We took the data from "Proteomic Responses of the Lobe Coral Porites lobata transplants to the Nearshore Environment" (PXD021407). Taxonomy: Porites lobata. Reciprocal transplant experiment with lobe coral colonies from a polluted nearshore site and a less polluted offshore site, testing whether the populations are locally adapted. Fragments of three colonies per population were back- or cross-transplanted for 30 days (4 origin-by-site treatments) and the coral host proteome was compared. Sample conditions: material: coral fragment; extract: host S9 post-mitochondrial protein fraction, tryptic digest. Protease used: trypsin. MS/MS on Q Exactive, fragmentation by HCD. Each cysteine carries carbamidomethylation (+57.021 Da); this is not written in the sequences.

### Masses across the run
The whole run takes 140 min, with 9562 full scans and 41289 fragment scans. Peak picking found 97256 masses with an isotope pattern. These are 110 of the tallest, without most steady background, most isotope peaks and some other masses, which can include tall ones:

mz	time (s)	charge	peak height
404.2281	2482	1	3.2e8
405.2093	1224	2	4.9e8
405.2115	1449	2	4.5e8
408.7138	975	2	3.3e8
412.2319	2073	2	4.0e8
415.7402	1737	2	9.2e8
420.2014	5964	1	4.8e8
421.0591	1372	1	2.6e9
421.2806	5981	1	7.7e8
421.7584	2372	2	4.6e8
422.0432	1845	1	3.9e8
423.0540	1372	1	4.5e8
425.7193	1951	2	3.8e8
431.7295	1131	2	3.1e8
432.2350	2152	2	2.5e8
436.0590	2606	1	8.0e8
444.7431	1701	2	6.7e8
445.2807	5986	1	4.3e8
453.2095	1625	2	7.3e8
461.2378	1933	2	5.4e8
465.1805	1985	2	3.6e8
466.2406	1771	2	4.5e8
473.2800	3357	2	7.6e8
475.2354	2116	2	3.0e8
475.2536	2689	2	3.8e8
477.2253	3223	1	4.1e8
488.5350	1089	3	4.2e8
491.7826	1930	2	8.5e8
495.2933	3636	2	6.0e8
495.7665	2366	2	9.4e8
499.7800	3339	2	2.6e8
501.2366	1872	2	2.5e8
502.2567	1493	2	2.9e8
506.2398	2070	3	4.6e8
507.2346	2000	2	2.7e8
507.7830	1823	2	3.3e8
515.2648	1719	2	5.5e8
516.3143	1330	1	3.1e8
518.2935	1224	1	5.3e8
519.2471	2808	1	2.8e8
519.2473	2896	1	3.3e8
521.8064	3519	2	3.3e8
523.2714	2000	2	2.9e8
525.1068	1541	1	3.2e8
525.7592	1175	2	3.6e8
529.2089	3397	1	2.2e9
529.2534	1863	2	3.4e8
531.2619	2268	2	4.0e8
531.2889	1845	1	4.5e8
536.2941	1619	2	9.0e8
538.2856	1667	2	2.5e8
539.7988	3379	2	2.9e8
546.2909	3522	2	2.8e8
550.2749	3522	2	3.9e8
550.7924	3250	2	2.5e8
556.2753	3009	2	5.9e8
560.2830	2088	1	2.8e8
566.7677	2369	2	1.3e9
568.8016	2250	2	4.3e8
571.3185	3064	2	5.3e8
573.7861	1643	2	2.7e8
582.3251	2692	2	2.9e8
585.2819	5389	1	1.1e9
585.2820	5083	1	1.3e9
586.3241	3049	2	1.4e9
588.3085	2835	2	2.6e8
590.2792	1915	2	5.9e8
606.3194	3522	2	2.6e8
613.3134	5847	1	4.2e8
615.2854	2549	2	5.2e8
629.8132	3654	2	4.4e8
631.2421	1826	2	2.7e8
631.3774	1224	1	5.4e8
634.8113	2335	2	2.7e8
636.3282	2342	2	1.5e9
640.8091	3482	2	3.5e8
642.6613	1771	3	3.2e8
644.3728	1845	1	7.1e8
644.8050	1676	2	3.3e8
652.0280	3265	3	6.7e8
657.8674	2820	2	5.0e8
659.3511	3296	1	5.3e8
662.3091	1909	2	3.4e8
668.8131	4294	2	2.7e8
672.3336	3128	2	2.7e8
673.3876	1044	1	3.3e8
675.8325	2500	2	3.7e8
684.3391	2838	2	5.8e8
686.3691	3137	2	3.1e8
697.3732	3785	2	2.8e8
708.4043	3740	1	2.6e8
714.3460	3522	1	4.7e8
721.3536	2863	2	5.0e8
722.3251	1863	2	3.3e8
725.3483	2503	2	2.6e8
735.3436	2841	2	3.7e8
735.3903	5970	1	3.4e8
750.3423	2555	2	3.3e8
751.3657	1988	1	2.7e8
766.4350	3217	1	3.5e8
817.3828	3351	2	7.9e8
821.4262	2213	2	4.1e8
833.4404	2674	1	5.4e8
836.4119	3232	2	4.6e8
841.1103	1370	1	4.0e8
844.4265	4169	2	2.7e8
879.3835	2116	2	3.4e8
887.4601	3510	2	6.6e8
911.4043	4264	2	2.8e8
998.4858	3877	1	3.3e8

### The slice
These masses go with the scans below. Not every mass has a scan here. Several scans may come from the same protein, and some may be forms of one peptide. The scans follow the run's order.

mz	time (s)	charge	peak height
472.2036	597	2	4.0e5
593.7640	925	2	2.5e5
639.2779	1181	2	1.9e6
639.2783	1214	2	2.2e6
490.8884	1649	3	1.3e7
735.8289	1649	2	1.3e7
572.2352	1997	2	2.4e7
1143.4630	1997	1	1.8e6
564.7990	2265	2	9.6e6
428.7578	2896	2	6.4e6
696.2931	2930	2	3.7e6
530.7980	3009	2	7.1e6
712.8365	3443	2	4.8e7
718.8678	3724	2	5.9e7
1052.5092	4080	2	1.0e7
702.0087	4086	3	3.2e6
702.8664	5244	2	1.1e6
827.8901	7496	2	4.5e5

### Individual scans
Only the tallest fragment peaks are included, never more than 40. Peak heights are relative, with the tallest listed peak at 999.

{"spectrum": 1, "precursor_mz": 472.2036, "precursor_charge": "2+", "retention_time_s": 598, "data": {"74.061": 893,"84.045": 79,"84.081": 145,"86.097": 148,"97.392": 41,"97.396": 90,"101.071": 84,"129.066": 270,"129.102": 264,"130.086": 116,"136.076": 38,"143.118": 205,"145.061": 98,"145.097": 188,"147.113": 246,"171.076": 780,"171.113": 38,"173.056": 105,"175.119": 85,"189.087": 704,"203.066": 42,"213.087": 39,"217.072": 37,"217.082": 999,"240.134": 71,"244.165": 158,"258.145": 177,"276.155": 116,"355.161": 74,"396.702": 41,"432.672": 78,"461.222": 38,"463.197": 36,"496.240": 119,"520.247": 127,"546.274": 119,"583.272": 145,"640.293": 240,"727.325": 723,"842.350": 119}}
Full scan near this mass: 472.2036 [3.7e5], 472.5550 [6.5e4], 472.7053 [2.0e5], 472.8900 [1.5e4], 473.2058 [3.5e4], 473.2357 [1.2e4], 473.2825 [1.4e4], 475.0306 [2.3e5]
Putative IDs:
* TDSGSGYEK (0.99)
Labelled peaks:
147.11 y1+
276.16 y2+
496.24 y4+
583.27 y5+
640.29 y6+
727.33 y7+
842.35 y8+
217.08 b2+
129.10 y1-H2O+
130.09 y1-NH3+
258.15 y2-H2O+
355.16 y7-H2O++
74.06 a1+
189.09 a2+
463.20 precursor-H2O++
145.06 int. SG
203.07 int. DS
84.05 E-H2O immonium
84.08 K-NH3 immonium
136.08 Y immonium

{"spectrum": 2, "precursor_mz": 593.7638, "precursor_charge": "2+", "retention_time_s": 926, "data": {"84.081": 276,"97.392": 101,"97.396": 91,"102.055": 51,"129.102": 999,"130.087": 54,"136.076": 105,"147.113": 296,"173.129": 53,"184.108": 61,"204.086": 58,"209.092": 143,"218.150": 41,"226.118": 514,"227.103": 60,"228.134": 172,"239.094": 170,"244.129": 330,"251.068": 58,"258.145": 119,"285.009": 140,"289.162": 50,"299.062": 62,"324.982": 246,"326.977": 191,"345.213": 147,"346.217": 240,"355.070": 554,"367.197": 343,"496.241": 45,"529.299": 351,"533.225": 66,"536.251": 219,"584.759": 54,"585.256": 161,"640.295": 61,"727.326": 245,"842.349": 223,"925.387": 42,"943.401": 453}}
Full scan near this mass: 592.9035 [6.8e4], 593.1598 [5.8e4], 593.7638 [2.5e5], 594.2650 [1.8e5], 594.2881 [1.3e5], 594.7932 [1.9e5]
Compared with scan 1, this peptide measures about 243.12 Da heavier. Shared peaks include scan 1's y1+, y4+, y6+, y7+ and y8+.
Putative IDs:
* DKTDSGSGYEK (0.99)
Labelled peaks:
147.11 y1+
496.24 y4+
640.30 y6+
727.33 y7+
842.35 y8+
943.40 y9+
536.25 y10++
244.13 b2+
129.10 y1-H2O+
130.09 y1-NH3+
258.15 y2-H2O+
925.39 y9-H2O+
226.12 b2-H2O+
227.10 b2-NH3+
584.76 precursor-H2O++
585.26 precursor-NH3++
84.08 K-NH3 immonium
102.06 E immonium
136.08 Y immonium

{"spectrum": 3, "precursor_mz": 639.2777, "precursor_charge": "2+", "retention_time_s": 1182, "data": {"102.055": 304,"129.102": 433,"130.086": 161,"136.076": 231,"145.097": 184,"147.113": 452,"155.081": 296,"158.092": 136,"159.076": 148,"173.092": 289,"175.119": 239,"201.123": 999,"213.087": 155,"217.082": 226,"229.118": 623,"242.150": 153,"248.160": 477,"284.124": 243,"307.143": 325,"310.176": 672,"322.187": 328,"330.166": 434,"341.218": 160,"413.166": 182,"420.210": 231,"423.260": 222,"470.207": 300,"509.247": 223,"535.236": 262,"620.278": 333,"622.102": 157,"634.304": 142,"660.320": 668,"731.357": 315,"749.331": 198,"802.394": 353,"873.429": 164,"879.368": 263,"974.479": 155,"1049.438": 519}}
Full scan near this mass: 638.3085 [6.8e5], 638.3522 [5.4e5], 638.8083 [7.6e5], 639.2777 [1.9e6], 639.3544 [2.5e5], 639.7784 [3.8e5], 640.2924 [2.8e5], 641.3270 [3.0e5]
Putative IDs:
* VEGDQDVN[+0.9840]GDTK (0.99)
Labelled peaks:
147.11 y1+
248.16 y2+
420.21 y4+
535.24 y5+
634.30 y6+
749.33 y7+
1049.44 y10+
229.12 b2+
129.10 y1-H2O+
130.09 y1-NH3+
201.12 a2+
102.06 E immonium

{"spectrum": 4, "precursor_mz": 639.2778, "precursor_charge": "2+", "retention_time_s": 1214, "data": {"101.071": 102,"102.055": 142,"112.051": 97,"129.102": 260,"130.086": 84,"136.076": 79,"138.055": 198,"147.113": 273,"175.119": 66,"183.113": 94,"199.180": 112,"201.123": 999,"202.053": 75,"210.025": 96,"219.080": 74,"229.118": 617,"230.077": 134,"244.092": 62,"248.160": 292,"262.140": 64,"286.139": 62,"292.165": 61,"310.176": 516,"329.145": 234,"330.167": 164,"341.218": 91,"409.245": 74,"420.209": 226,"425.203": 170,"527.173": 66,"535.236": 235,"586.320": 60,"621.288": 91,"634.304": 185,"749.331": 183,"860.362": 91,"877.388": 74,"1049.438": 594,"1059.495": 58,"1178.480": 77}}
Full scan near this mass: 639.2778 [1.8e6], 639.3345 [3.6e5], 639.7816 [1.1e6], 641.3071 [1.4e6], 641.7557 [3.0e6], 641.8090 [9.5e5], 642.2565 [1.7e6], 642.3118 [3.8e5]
The same precursor as scan 3. Recurring here: scan 3's b2+, y1+, y2+, y4+, y5+, y6+, y7+ and y10+.
Putative IDs:
* VEGDQDVN[+0.9840]GDTK (0.99)
Labelled peaks:
147.11 y1+
248.16 y2+
420.21 y4+
535.24 y5+
634.30 y6+
749.33 y7+
877.39 y8+
1049.44 y10+
1178.48 y11+
229.12 b2+
286.14 b3+
129.10 y1-H2O+
130.09 y1-NH3+
860.36 y8-NH3+
201.12 a2+
244.09 int. DQ
101.07 Q immonium
102.06 E immonium

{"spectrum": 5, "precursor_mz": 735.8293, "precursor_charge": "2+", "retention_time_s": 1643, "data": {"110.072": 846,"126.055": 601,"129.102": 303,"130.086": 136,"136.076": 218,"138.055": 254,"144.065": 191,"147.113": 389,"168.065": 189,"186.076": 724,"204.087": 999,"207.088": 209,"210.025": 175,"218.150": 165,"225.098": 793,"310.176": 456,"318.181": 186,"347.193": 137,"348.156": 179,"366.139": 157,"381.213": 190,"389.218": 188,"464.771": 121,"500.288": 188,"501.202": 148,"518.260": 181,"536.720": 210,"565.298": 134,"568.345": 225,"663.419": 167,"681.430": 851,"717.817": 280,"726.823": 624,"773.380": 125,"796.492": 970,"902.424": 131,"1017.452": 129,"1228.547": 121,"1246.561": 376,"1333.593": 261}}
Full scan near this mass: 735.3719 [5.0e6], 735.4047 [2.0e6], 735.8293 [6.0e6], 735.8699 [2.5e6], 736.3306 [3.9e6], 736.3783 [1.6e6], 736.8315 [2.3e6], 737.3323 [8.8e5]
Putative IDs:
* HSTQDEYGTAAYK (0.99)
Labelled peaks:
147.11 y1+
310.18 y2+
381.21 y3+
773.38 y7+
902.42 y8+
1017.45 y9+
1246.56 y11+
1333.59 y12+
225.10 b2+
129.10 y1-H2O+
130.09 y1-NH3+
1228.55 y11-H2O+
207.09 b2-H2O+
501.20 b9-H2O++
536.72 b10-H2O++
726.82 precursor-H2O++
110.07 H immonium
136.08 Y immonium

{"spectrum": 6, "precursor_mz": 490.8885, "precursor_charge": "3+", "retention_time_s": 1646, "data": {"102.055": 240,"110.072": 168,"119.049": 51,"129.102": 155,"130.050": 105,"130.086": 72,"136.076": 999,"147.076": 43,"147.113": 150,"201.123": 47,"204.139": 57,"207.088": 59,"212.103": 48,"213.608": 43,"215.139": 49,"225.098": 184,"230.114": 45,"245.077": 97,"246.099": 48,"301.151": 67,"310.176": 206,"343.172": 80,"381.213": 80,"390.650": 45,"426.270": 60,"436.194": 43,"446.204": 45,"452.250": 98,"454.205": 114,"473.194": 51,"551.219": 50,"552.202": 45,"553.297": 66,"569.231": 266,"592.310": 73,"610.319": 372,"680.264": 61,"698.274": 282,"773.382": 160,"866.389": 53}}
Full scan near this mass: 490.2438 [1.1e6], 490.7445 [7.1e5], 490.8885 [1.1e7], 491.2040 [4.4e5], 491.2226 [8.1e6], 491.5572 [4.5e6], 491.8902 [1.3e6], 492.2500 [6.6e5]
The same neutral mass as scan 5, at another charge and at about the same time. The peaks in common include scan 5's b2+, y1+, y2+, y3+ and y7+.
Putative IDs:
* HSTQDEYGTAAYK (0.99)
Labelled peaks:
147.11 y1+
310.18 y2+
381.21 y3+
452.25 y4+
553.30 y5+
610.32 y6+
773.38 y7+
225.10 b2+
454.21 b4+
569.23 b5+
698.27 b6+
129.10 y1-H2O+
130.09 y1-NH3+
147.08 y2-NH3++
592.31 y6-H2O+
207.09 b2-H2O+
436.19 b4-H2O+
551.22 b5-H2O+
552.20 b5-NH3+
680.26 b6-H2O+
212.10 int. TQ-H2O
230.11 int. TQ
245.08 int. DE
301.15 int. GTAA
102.06 E immonium
110.07 H immonium
136.08 Y immonium

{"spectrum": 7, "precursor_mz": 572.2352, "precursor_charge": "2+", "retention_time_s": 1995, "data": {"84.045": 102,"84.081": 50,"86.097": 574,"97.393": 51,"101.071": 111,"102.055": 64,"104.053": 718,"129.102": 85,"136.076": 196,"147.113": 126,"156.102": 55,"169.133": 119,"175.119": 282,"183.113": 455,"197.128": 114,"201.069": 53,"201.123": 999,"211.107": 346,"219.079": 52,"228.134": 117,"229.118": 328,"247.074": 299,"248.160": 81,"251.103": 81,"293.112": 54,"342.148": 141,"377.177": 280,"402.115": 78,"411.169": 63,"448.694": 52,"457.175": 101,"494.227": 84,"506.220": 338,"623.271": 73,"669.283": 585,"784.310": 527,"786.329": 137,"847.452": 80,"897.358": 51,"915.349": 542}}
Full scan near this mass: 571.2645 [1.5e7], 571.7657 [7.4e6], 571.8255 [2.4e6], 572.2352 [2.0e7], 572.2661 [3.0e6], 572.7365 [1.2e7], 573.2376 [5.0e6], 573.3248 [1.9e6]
Putative IDs:
* EVMDYESDR (0.99)
Labelled peaks:
175.12 y1+
377.18 y3+
506.22 y4+
669.28 y5+
784.31 y6+
915.35 y7+
229.12 b2+
211.11 b2-H2O+
342.15 b3-H2O+
457.18 b4-H2O+
102.06 a1+
201.12 a2+
219.08 int. MD-CO
247.07 int. MD
293.11 int. YE
84.05 E-H2O immonium
104.05 M immonium
136.08 Y immonium

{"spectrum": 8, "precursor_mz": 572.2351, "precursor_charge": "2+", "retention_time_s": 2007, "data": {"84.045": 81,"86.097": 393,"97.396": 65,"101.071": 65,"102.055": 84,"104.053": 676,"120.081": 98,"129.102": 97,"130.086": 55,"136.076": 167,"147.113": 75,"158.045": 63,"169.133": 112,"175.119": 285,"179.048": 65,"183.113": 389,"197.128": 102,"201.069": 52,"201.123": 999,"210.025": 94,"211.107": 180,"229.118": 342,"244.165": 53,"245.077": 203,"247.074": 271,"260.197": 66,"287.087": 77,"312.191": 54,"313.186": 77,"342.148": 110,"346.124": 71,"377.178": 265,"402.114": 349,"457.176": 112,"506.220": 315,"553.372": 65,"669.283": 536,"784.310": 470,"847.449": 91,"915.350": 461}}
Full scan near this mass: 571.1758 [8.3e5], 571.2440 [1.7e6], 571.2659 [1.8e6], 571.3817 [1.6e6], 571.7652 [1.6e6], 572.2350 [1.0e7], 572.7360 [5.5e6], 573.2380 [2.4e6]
The same precursor as scan 7 and at about the same time. Recurring here: that scan's b2+, y1+, y3+, y4+, y5+, y6+ and y7+.
Putative IDs:
* EVMDYESDR (0.99)
Labelled peaks:
175.12 y1+
377.18 y3+
506.22 y4+
669.28 y5+
784.31 y6+
915.35 y7+
229.12 b2+
211.11 b2-H2O+
342.15 b3-H2O+
457.18 b4-H2O+
102.06 a1+
201.12 a2+
247.07 int. MD
84.05 E-H2O immonium
104.05 M immonium
136.08 Y immonium

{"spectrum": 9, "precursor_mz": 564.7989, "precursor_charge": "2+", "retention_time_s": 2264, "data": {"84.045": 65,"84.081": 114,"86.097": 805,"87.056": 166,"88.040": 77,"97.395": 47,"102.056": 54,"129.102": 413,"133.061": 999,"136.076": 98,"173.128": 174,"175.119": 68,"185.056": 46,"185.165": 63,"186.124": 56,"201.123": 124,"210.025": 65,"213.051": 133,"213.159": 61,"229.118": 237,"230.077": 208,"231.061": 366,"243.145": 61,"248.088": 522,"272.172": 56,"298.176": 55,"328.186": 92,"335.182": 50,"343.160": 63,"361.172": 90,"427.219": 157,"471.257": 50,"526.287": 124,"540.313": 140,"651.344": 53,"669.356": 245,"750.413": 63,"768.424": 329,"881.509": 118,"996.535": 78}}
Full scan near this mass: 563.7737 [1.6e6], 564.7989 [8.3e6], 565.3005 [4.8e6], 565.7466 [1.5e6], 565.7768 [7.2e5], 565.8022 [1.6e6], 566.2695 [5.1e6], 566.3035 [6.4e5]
Putative IDs:
* GGKPTVEVLDN (0.99)
Labelled peaks:
133.06 y1+
248.09 y2+
361.17 y3+
243.15 b3+
540.31 b6+
669.36 b7+
335.18 b7++
768.42 b8+
881.51 b9+
996.54 b10+
230.08 y2-H2O+
231.06 y2-NH3+
343.16 y3-H2O+
651.34 b7-H2O+
750.41 b8-H2O+
87.06 a2+
173.13 int. TV-CO
185.17 int. VL-CO
186.12 int. GK
201.12 int. TV
213.16 int. VL
229.12 int. VE
298.18 int. PTV
328.19 int. VEV
427.22 int. PTVE
526.29 int. PTVEV
84.05 E-H2O immonium
84.08 K-NH3 immonium
86.10 L/I immonium
88.04 D immonium
102.06 E immonium

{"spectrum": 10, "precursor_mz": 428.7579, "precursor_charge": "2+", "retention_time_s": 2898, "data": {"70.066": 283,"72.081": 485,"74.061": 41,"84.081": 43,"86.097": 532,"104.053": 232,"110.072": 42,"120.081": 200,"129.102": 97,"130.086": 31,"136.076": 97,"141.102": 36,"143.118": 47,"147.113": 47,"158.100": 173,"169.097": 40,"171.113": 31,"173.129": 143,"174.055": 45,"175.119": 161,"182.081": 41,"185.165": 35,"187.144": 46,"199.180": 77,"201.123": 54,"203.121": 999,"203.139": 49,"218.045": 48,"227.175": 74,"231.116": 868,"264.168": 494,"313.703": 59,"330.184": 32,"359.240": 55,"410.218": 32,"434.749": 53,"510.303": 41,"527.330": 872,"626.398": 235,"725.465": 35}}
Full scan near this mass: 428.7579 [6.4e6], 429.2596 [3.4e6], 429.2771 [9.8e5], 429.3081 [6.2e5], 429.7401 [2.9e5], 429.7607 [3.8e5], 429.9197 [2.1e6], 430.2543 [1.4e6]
Putative IDs:
* MVVPAALR (0.99)
Labelled peaks:
175.12 y1+
359.24 y3+
527.33 y5+
264.17 y5++
626.40 y6+
313.70 y6++
725.47 y7+
231.12 b2+
330.18 b3+
510.30 y5-NH3+
203.12 a2+
141.10 int. PA-CO
169.10 int. PA
70.07 P immonium
72.08 V immonium
86.10 L/I immonium
104.05 M immonium

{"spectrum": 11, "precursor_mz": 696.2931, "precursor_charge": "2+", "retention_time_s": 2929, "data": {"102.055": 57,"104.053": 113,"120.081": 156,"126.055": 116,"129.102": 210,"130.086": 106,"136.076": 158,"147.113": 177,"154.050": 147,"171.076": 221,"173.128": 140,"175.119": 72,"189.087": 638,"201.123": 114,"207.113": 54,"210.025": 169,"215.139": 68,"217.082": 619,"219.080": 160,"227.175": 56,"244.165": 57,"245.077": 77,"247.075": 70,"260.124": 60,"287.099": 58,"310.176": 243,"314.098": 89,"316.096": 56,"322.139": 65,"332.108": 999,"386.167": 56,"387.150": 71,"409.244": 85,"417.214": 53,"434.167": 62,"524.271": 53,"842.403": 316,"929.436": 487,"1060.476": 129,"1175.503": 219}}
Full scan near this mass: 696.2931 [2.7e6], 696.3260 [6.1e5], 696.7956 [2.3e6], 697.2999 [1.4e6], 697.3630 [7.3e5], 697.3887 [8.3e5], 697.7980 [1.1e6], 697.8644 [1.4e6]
Putative IDs:
* SEDMSFGNDVYK (0.99)
Labelled peaks:
147.11 y1+
310.18 y2+
409.24 y3+
524.27 y4+
842.40 y7+
929.44 y8+
1060.48 y9+
1175.50 y10+
217.08 b2+
332.11 b3+
129.10 y1-H2O+
130.09 y1-NH3+
314.10 b3-H2O+
189.09 a2+
219.08 int. MS
245.08 int. ED
247.08 int. DM
287.10 int. GND
386.17 int. GNDV
434.17 int. FGND
102.06 E immonium
104.05 M immonium
120.08 F immonium
136.08 Y immonium

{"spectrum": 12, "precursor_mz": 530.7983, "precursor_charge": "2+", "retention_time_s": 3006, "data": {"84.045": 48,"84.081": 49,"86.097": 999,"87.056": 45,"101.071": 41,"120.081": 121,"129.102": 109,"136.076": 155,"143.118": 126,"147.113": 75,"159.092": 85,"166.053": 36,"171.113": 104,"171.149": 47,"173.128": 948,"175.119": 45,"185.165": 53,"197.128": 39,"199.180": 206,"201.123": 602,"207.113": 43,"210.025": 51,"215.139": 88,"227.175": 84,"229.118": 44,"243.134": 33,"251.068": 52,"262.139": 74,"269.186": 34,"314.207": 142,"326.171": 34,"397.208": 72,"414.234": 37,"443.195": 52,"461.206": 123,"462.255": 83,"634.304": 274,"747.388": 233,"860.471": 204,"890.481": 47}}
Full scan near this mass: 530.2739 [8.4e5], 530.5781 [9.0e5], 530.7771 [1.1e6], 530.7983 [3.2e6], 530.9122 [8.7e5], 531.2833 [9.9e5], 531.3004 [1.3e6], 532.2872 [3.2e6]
Putative IDs:
* SIIIGDSLDK (0.99)
Labelled peaks:
147.11 y1+
262.14 y2+
462.26 y4+
634.30 y6+
747.39 y7+
860.47 y8+
201.12 b2+
314.21 b3+
129.10 y1-H2O+
173.13 a2+
143.12 int. IG-CO
171.11 int. IG
199.18 int. II-CO
227.18 int. II
229.12 int. LD
84.08 K-NH3 immonium
86.10 L/I immonium

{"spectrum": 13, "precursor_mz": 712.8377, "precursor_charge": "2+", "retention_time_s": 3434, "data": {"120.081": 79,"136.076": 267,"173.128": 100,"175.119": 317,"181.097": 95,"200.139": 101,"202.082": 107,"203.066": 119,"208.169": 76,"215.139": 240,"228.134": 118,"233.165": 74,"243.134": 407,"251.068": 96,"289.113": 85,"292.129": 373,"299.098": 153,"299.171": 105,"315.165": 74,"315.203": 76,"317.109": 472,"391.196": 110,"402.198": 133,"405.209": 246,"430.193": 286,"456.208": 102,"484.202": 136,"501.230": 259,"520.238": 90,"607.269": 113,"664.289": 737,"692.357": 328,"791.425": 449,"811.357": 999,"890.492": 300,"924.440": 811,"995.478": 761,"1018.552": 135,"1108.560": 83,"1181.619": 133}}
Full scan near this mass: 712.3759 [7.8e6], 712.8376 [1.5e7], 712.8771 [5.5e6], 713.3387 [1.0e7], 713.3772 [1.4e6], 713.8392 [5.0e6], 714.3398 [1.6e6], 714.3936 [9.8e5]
Putative IDs:
* DSNLALFGSDTER (0.99)
Labelled peaks:
175.12 y1+
405.21 y3+
520.24 y4+
607.27 y5+
664.29 y6+
811.36 y7+
924.44 y8+
995.48 y9+
1108.56 y10+
203.07 b2+
317.11 b3+
430.19 b4+
501.23 b5+
299.10 b3-H2O+
484.20 b5-NH3+
289.11 a3+
402.20 a4+
200.14 int. NL-CO
202.08 int. SN
228.13 int. NL
292.13 int. FGS
299.17 int. NLA
315.17 int. SNL
120.08 F immonium

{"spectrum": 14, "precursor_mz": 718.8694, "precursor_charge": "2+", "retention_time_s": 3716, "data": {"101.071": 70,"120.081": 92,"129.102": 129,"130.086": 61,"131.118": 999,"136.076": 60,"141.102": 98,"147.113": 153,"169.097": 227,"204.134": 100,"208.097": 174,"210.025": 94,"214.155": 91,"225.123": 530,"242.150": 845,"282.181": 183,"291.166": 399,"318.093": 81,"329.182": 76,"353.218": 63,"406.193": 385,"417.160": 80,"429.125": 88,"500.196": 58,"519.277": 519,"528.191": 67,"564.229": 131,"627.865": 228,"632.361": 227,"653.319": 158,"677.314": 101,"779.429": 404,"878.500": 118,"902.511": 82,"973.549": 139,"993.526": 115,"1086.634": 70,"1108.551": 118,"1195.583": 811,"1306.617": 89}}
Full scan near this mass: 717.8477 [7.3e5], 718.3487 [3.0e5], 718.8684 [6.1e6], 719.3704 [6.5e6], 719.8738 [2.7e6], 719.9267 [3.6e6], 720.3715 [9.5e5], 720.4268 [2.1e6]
Putative IDs:
* LQSDDVFILDSGK (0.99)
Labelled peaks:
147.11 y1+
204.13 y2+
291.17 y3+
406.19 y4+
519.28 y5+
632.36 y6+
779.43 y7+
878.50 y8+
993.53 y9+
1108.55 y10+
1195.58 y11+
242.15 b2+
329.18 b3+
129.10 y1-H2O+
130.09 y1-NH3+
1306.62 y12-NH3+
653.32 y12-H2O++
225.12 b2-NH3+
214.16 a2+
318.09 int. SDD
417.16 int. SDDV
101.07 Q immonium
120.08 F immonium

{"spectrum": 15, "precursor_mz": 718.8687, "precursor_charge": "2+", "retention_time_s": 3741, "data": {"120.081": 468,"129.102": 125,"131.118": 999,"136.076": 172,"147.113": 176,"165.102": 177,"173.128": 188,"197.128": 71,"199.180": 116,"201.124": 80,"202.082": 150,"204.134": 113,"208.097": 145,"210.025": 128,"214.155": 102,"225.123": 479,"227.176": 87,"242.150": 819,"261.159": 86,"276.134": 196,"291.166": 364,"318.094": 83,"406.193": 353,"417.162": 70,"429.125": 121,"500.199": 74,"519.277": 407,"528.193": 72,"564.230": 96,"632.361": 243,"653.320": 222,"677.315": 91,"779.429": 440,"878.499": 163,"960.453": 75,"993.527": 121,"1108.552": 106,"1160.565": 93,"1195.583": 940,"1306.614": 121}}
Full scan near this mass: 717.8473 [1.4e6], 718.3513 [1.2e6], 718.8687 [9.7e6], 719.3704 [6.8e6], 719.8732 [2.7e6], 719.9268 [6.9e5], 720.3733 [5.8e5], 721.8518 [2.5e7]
Same precursor as scan 14 and at about the same time. Recurring here: that scan's y4+, y5+, y6+, y7+, y8+, y9+, y10+ and y11+.
Putative IDs:
* LQSDDVFILDSGK (0.99)
Labelled peaks:
147.11 y1+
204.13 y2+
291.17 y3+
406.19 y4+
519.28 y5+
632.36 y6+
779.43 y7+
878.50 y8+
993.53 y9+
1108.55 y10+
1195.58 y11+
242.15 b2+
129.10 y1-H2O+
1306.61 y12-NH3+
653.32 y12-H2O++
225.12 b2-NH3+
214.16 a2+
199.18 int. IL-CO
227.18 int. IL
261.16 int. FI
318.09 int. SDD
417.16 int. SDDV
120.08 F immonium

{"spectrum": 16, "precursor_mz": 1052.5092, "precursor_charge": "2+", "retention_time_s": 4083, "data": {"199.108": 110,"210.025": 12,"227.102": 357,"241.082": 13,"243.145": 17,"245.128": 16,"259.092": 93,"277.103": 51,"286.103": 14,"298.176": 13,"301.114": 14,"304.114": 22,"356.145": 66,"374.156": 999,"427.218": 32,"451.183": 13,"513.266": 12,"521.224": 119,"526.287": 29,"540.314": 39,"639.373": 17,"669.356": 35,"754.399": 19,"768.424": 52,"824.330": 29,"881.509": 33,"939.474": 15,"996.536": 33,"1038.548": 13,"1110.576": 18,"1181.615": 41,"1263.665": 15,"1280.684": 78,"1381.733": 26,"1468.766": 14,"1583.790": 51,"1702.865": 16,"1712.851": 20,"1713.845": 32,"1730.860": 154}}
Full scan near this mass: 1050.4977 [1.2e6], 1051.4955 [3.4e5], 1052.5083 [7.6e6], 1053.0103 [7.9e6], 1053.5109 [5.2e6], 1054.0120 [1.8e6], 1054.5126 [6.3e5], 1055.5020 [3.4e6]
Against scan 9, the neutral mass is about 975.42 Da heavier. Shared peaks include that scan's b3+, b6+, b7+, b8+, b9+ and b10+.
Putative IDs:
* GGKPTVEVLDNAVTSDFPEE (0.99)
Labelled peaks:
277.10 y2+
374.16 y3+
521.22 y4+
824.33 y7+
243.15 b3+
540.31 b6+
669.36 b7+
768.42 b8+
881.51 b9+
996.54 b10+
1110.58 b11+
1181.62 b12+
1280.68 b13+
1381.73 b14+
1468.77 b15+
1583.79 b16+
1730.86 b17+
259.09 y2-H2O+
356.15 y3-H2O+
1263.67 b13-NH3+
1712.85 b17-H2O+
1713.85 b17-NH3+
1702.87 a17+
199.11 int. PT
227.10 int. PE
245.13 int. FP
286.10 int. TSD-H2O
298.18 int. PTV
301.11 int. DNA
304.11 int. TSD
427.22 int. PTVE
451.18 int. TSDF
526.29 int. PTVEV
639.37 int. PTVEVL

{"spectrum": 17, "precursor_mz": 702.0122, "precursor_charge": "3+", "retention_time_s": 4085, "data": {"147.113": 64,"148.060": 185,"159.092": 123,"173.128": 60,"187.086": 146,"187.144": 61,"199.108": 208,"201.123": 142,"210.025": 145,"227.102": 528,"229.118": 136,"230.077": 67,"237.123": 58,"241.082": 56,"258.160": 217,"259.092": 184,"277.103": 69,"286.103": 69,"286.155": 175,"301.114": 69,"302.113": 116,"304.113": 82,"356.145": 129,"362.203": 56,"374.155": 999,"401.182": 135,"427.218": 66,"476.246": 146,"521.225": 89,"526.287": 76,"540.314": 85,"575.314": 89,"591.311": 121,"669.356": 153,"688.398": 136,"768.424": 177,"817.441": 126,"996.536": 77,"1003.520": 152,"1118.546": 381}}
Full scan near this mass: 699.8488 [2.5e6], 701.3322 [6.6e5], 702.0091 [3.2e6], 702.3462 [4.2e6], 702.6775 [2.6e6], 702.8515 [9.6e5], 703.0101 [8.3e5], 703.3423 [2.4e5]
Same neutral mass as scan 16, at another charge and at about the same time. The peaks in common include that scan's b6+, b7+, b8+, b10+, y2+, y3+ and y4+.
Putative IDs:
* GGKPTVEVLDNAVTSDFPEE (0.90)
Labelled peaks:
148.06 y1+
277.10 y2+
374.16 y3+
521.23 y4+
540.31 b6+
669.36 b7+
768.42 b8+
996.54 b10+
591.31 b12++
259.09 y2-H2O+
356.15 y3-H2O+
286.10 int. TSD-H2O
301.11 int. DNA
304.11 int. TSD
427.22 int. PTVE
526.29 int. PTVEV

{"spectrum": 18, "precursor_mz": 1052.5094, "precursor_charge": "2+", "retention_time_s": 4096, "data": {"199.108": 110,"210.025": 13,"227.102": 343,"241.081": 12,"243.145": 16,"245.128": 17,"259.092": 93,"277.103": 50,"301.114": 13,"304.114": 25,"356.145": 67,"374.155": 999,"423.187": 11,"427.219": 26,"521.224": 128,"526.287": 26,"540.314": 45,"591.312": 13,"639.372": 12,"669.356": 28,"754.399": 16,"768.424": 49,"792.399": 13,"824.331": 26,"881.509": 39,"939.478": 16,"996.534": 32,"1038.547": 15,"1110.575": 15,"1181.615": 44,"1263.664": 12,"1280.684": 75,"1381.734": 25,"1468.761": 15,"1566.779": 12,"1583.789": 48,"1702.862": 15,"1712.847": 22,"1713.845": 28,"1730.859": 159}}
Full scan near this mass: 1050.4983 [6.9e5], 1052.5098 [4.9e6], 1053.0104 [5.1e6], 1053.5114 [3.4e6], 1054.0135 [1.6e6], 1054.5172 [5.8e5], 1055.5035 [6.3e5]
Same precursor as scan 16 and at about the same time. The peaks in common include scan 16's b14+, b15+, b16+, b17+, y2+, y3+, y4+ and y7+.
Putative IDs:
* GGKPTVEVLDNAVTSDFPEE (0.99)
Labelled peaks:
277.10 y2+
374.16 y3+
521.22 y4+
824.33 y7+
243.15 b3+
540.31 b6+
669.36 b7+
768.42 b8+
881.51 b9+
996.53 b10+
1110.58 b11+
1181.62 b12+
591.31 b12++
1280.68 b13+
1381.73 b14+
1468.76 b15+
1583.79 b16+
792.40 b16++
1730.86 b17+
259.09 y2-H2O+
356.15 y3-H2O+
1263.66 b13-NH3+
1712.85 b17-H2O+
1713.85 b17-NH3+
1702.86 a17+
199.11 int. PT
227.10 int. PE
245.13 int. FP
301.11 int. DNA
304.11 int. TSD
427.22 int. PTVE
526.29 int. PTVEV
639.37 int. PTVEVL

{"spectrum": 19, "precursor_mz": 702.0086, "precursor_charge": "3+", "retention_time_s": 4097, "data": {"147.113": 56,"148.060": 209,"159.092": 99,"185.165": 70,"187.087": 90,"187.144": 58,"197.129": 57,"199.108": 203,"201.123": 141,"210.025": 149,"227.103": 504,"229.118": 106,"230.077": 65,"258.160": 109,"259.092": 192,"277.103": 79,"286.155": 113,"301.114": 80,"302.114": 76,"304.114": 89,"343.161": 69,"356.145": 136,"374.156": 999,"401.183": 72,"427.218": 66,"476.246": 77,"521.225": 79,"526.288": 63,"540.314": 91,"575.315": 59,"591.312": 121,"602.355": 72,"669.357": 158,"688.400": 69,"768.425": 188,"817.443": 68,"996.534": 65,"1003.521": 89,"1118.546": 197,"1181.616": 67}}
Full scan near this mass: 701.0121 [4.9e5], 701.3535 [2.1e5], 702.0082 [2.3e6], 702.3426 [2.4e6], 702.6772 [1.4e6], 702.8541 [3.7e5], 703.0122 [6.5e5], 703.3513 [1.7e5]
Same neutral mass as scan 16, at another charge and at about the same time. Shared peaks include that scan's b6+, b7+, b8+, b10+, b12+, y2+, y3+ and y4+.
Putative IDs:
* GGKPTVEVLDNAVTSDFPEE (0.90)
Labelled peaks:
148.06 y1+
277.10 y2+
374.16 y3+
521.23 y4+
540.31 b6+
669.36 b7+
768.43 b8+
996.53 b10+
1181.62 b12+
591.31 b12++
259.09 y2-H2O+
356.15 y3-H2O+
199.11 int. PT
201.12 int. TV
227.10 int. PE
229.12 int. VE
230.08 int. DN
301.11 int. DNA
304.11 int. TSD
343.16 int. LDN
427.22 int. PTVE
526.29 int. PTVEV

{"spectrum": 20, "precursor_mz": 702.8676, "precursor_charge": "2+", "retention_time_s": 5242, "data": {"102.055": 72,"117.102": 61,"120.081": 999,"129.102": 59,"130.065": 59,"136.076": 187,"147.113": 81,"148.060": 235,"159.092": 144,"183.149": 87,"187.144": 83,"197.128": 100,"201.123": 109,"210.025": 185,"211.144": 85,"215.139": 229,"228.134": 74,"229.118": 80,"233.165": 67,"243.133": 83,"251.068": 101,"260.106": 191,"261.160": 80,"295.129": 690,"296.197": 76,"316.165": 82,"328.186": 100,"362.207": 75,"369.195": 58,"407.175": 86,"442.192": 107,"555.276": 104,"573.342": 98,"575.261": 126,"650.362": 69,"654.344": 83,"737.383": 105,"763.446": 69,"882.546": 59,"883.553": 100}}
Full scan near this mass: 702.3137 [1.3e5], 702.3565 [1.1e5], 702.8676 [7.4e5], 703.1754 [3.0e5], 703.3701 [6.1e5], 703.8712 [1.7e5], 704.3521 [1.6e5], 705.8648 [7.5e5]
Putative IDs: unassigned

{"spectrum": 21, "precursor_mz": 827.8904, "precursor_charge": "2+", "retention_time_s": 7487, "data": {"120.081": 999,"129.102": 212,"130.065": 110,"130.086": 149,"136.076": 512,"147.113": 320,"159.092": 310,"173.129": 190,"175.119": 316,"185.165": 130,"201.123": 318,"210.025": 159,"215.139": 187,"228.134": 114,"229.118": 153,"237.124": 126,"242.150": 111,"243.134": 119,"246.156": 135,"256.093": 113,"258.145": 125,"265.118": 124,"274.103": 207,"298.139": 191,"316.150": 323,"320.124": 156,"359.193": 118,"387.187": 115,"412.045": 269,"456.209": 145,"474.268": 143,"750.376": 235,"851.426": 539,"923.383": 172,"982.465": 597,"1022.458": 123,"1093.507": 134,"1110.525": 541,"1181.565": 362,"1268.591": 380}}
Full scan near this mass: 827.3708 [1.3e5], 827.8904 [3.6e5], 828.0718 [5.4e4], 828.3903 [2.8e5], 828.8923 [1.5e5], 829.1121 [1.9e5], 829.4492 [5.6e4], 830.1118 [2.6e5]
Putative IDs:
* LSDASAQMTFEEVAR (0.99)
Labelled peaks:
175.12 y1+
246.16 y2+
474.27 y4+
750.38 y6+
851.43 y7+
982.47 y8+
1110.53 y9+
1181.57 y10+
1268.59 y11+
201.12 b2+
316.15 b3+
387.19 b4+
1093.51 y9-NH3+
298.14 b3-H2O+
456.21 b5-H2O+
173.13 a2+
359.19 a4+
229.12 int. EV
256.09 int. SDA-H2O
274.10 int. SDA
120.08 F immonium

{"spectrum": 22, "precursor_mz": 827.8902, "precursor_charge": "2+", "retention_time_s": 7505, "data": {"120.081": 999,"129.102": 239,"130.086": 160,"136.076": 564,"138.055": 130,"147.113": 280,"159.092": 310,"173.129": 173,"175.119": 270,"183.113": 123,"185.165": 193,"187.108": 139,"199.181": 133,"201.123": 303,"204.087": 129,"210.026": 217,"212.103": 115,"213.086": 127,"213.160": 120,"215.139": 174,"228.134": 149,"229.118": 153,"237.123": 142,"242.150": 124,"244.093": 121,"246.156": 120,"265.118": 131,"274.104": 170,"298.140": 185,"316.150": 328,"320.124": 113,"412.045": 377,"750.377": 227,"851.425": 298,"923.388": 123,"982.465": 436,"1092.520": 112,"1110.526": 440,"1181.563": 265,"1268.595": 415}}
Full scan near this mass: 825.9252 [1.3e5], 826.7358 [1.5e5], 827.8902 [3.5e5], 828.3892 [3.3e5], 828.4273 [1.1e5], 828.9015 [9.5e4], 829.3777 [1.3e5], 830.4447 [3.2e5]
The same precursor as scan 21 and at about the same time. Shared peaks include scan 21's y1+, y2+, y6+, y7+, y8+, y9+, y10+ and y11+.
Putative IDs:
* LSDASAQMTFEEVAR (0.99)
Labelled peaks:
175.12 y1+
246.16 y2+
750.38 y6+
851.43 y7+
982.47 y8+
1110.53 y9+
1181.56 y10+
1268.60 y11+
201.12 b2+
316.15 b3+
1092.52 y9-H2O+
183.11 b2-H2O+
298.14 b3-H2O+
173.13 a2+
229.12 int. EV
274.10 int. SDA
120.08 F immonium

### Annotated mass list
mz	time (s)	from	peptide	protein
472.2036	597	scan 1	TDSGSGYEK	Gelsolin-like domain-containing protein (A0ABN8RCN5)
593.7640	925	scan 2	DKTDSGSGYEK	Gelsolin-like domain-containing protein (A0ABN8RCN5)
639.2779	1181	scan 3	VEGDQDVN[+0.9840]GDTK	mRNA (guanine-N(7))-methyltransferase (A0ABN8PEA3)
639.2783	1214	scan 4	VEGDQDVN[+0.9840]GDTK	mRNA (guanine-N(7))-methyltransferase (A0ABN8PEA3)
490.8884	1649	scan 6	HSTQDEYGTAAYK	Gelsolin-like domain-containing protein (A0ABN8RCN5)
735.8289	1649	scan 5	HSTQDEYGTAAYK	Gelsolin-like domain-containing protein (A0ABN8RCN5)
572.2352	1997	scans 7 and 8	EVMDYESDR	Gelsolin-like domain-containing protein (A0ABN8RCN5)
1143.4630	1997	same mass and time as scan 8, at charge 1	EVMDYESDR	Gelsolin-like domain-containing protein (A0ABN8RCN5)
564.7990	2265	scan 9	GGKPTVEVLDN	Gelsolin-like domain-containing protein (A0ABN8RCN5)
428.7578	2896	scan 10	MVVPAALR	Large ribosomal subunit protein uL13 (A0ABN8NZ75)
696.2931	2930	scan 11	SEDMSFGNDVYK	mRNA (guanine-N(7))-methyltransferase (A0ABN8PEA3)
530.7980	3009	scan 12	SIIIGDSLDK	mRNA (guanine-N(7))-methyltransferase (A0ABN8PEA3)
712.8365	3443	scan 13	DSNLALFGSDTER	Gelsolin-like domain-containing protein (A0ABN8RCN5)
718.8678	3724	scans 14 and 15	LQSDDVFILDSGK	Gelsolin-like domain-containing protein (A0ABN8RCN5)
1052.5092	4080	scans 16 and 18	GGKPTVEVLDNAVTSDFPEE	Gelsolin-like domain-containing protein (A0ABN8RCN5)
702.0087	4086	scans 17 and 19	GGKPTVEVLDNAVTSDFPEE	Gelsolin-like domain-containing protein (A0ABN8RCN5)
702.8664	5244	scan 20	unknown	-
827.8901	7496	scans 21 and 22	LSDASAQMTFEEVAR	Gelsolin-like domain-containing protein (A0ABN8RCN5)

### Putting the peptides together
- Scans 1, 2, 5, 6, 7, 8, 9, 13, 14, 15, 16, 17, 18, 19, 21 and 22: 9 peptides of Gelsolin-like domain-containing protein (PLOB_00018962, A0ABN8RCN5). These scans cover residues 14-26, 100-112, 129-137, 232-251, 269-279, 284-298 and 307-319 of its 371 residues.
- Scans 3, 4, 11 and 12: 3 peptides of mRNA (guanine-N(7))-methyltransferase (PLOB_00042039, A0ABN8PEA3). These scans cover residues 55-66, 115-124 and 269-280 of its 567 residues.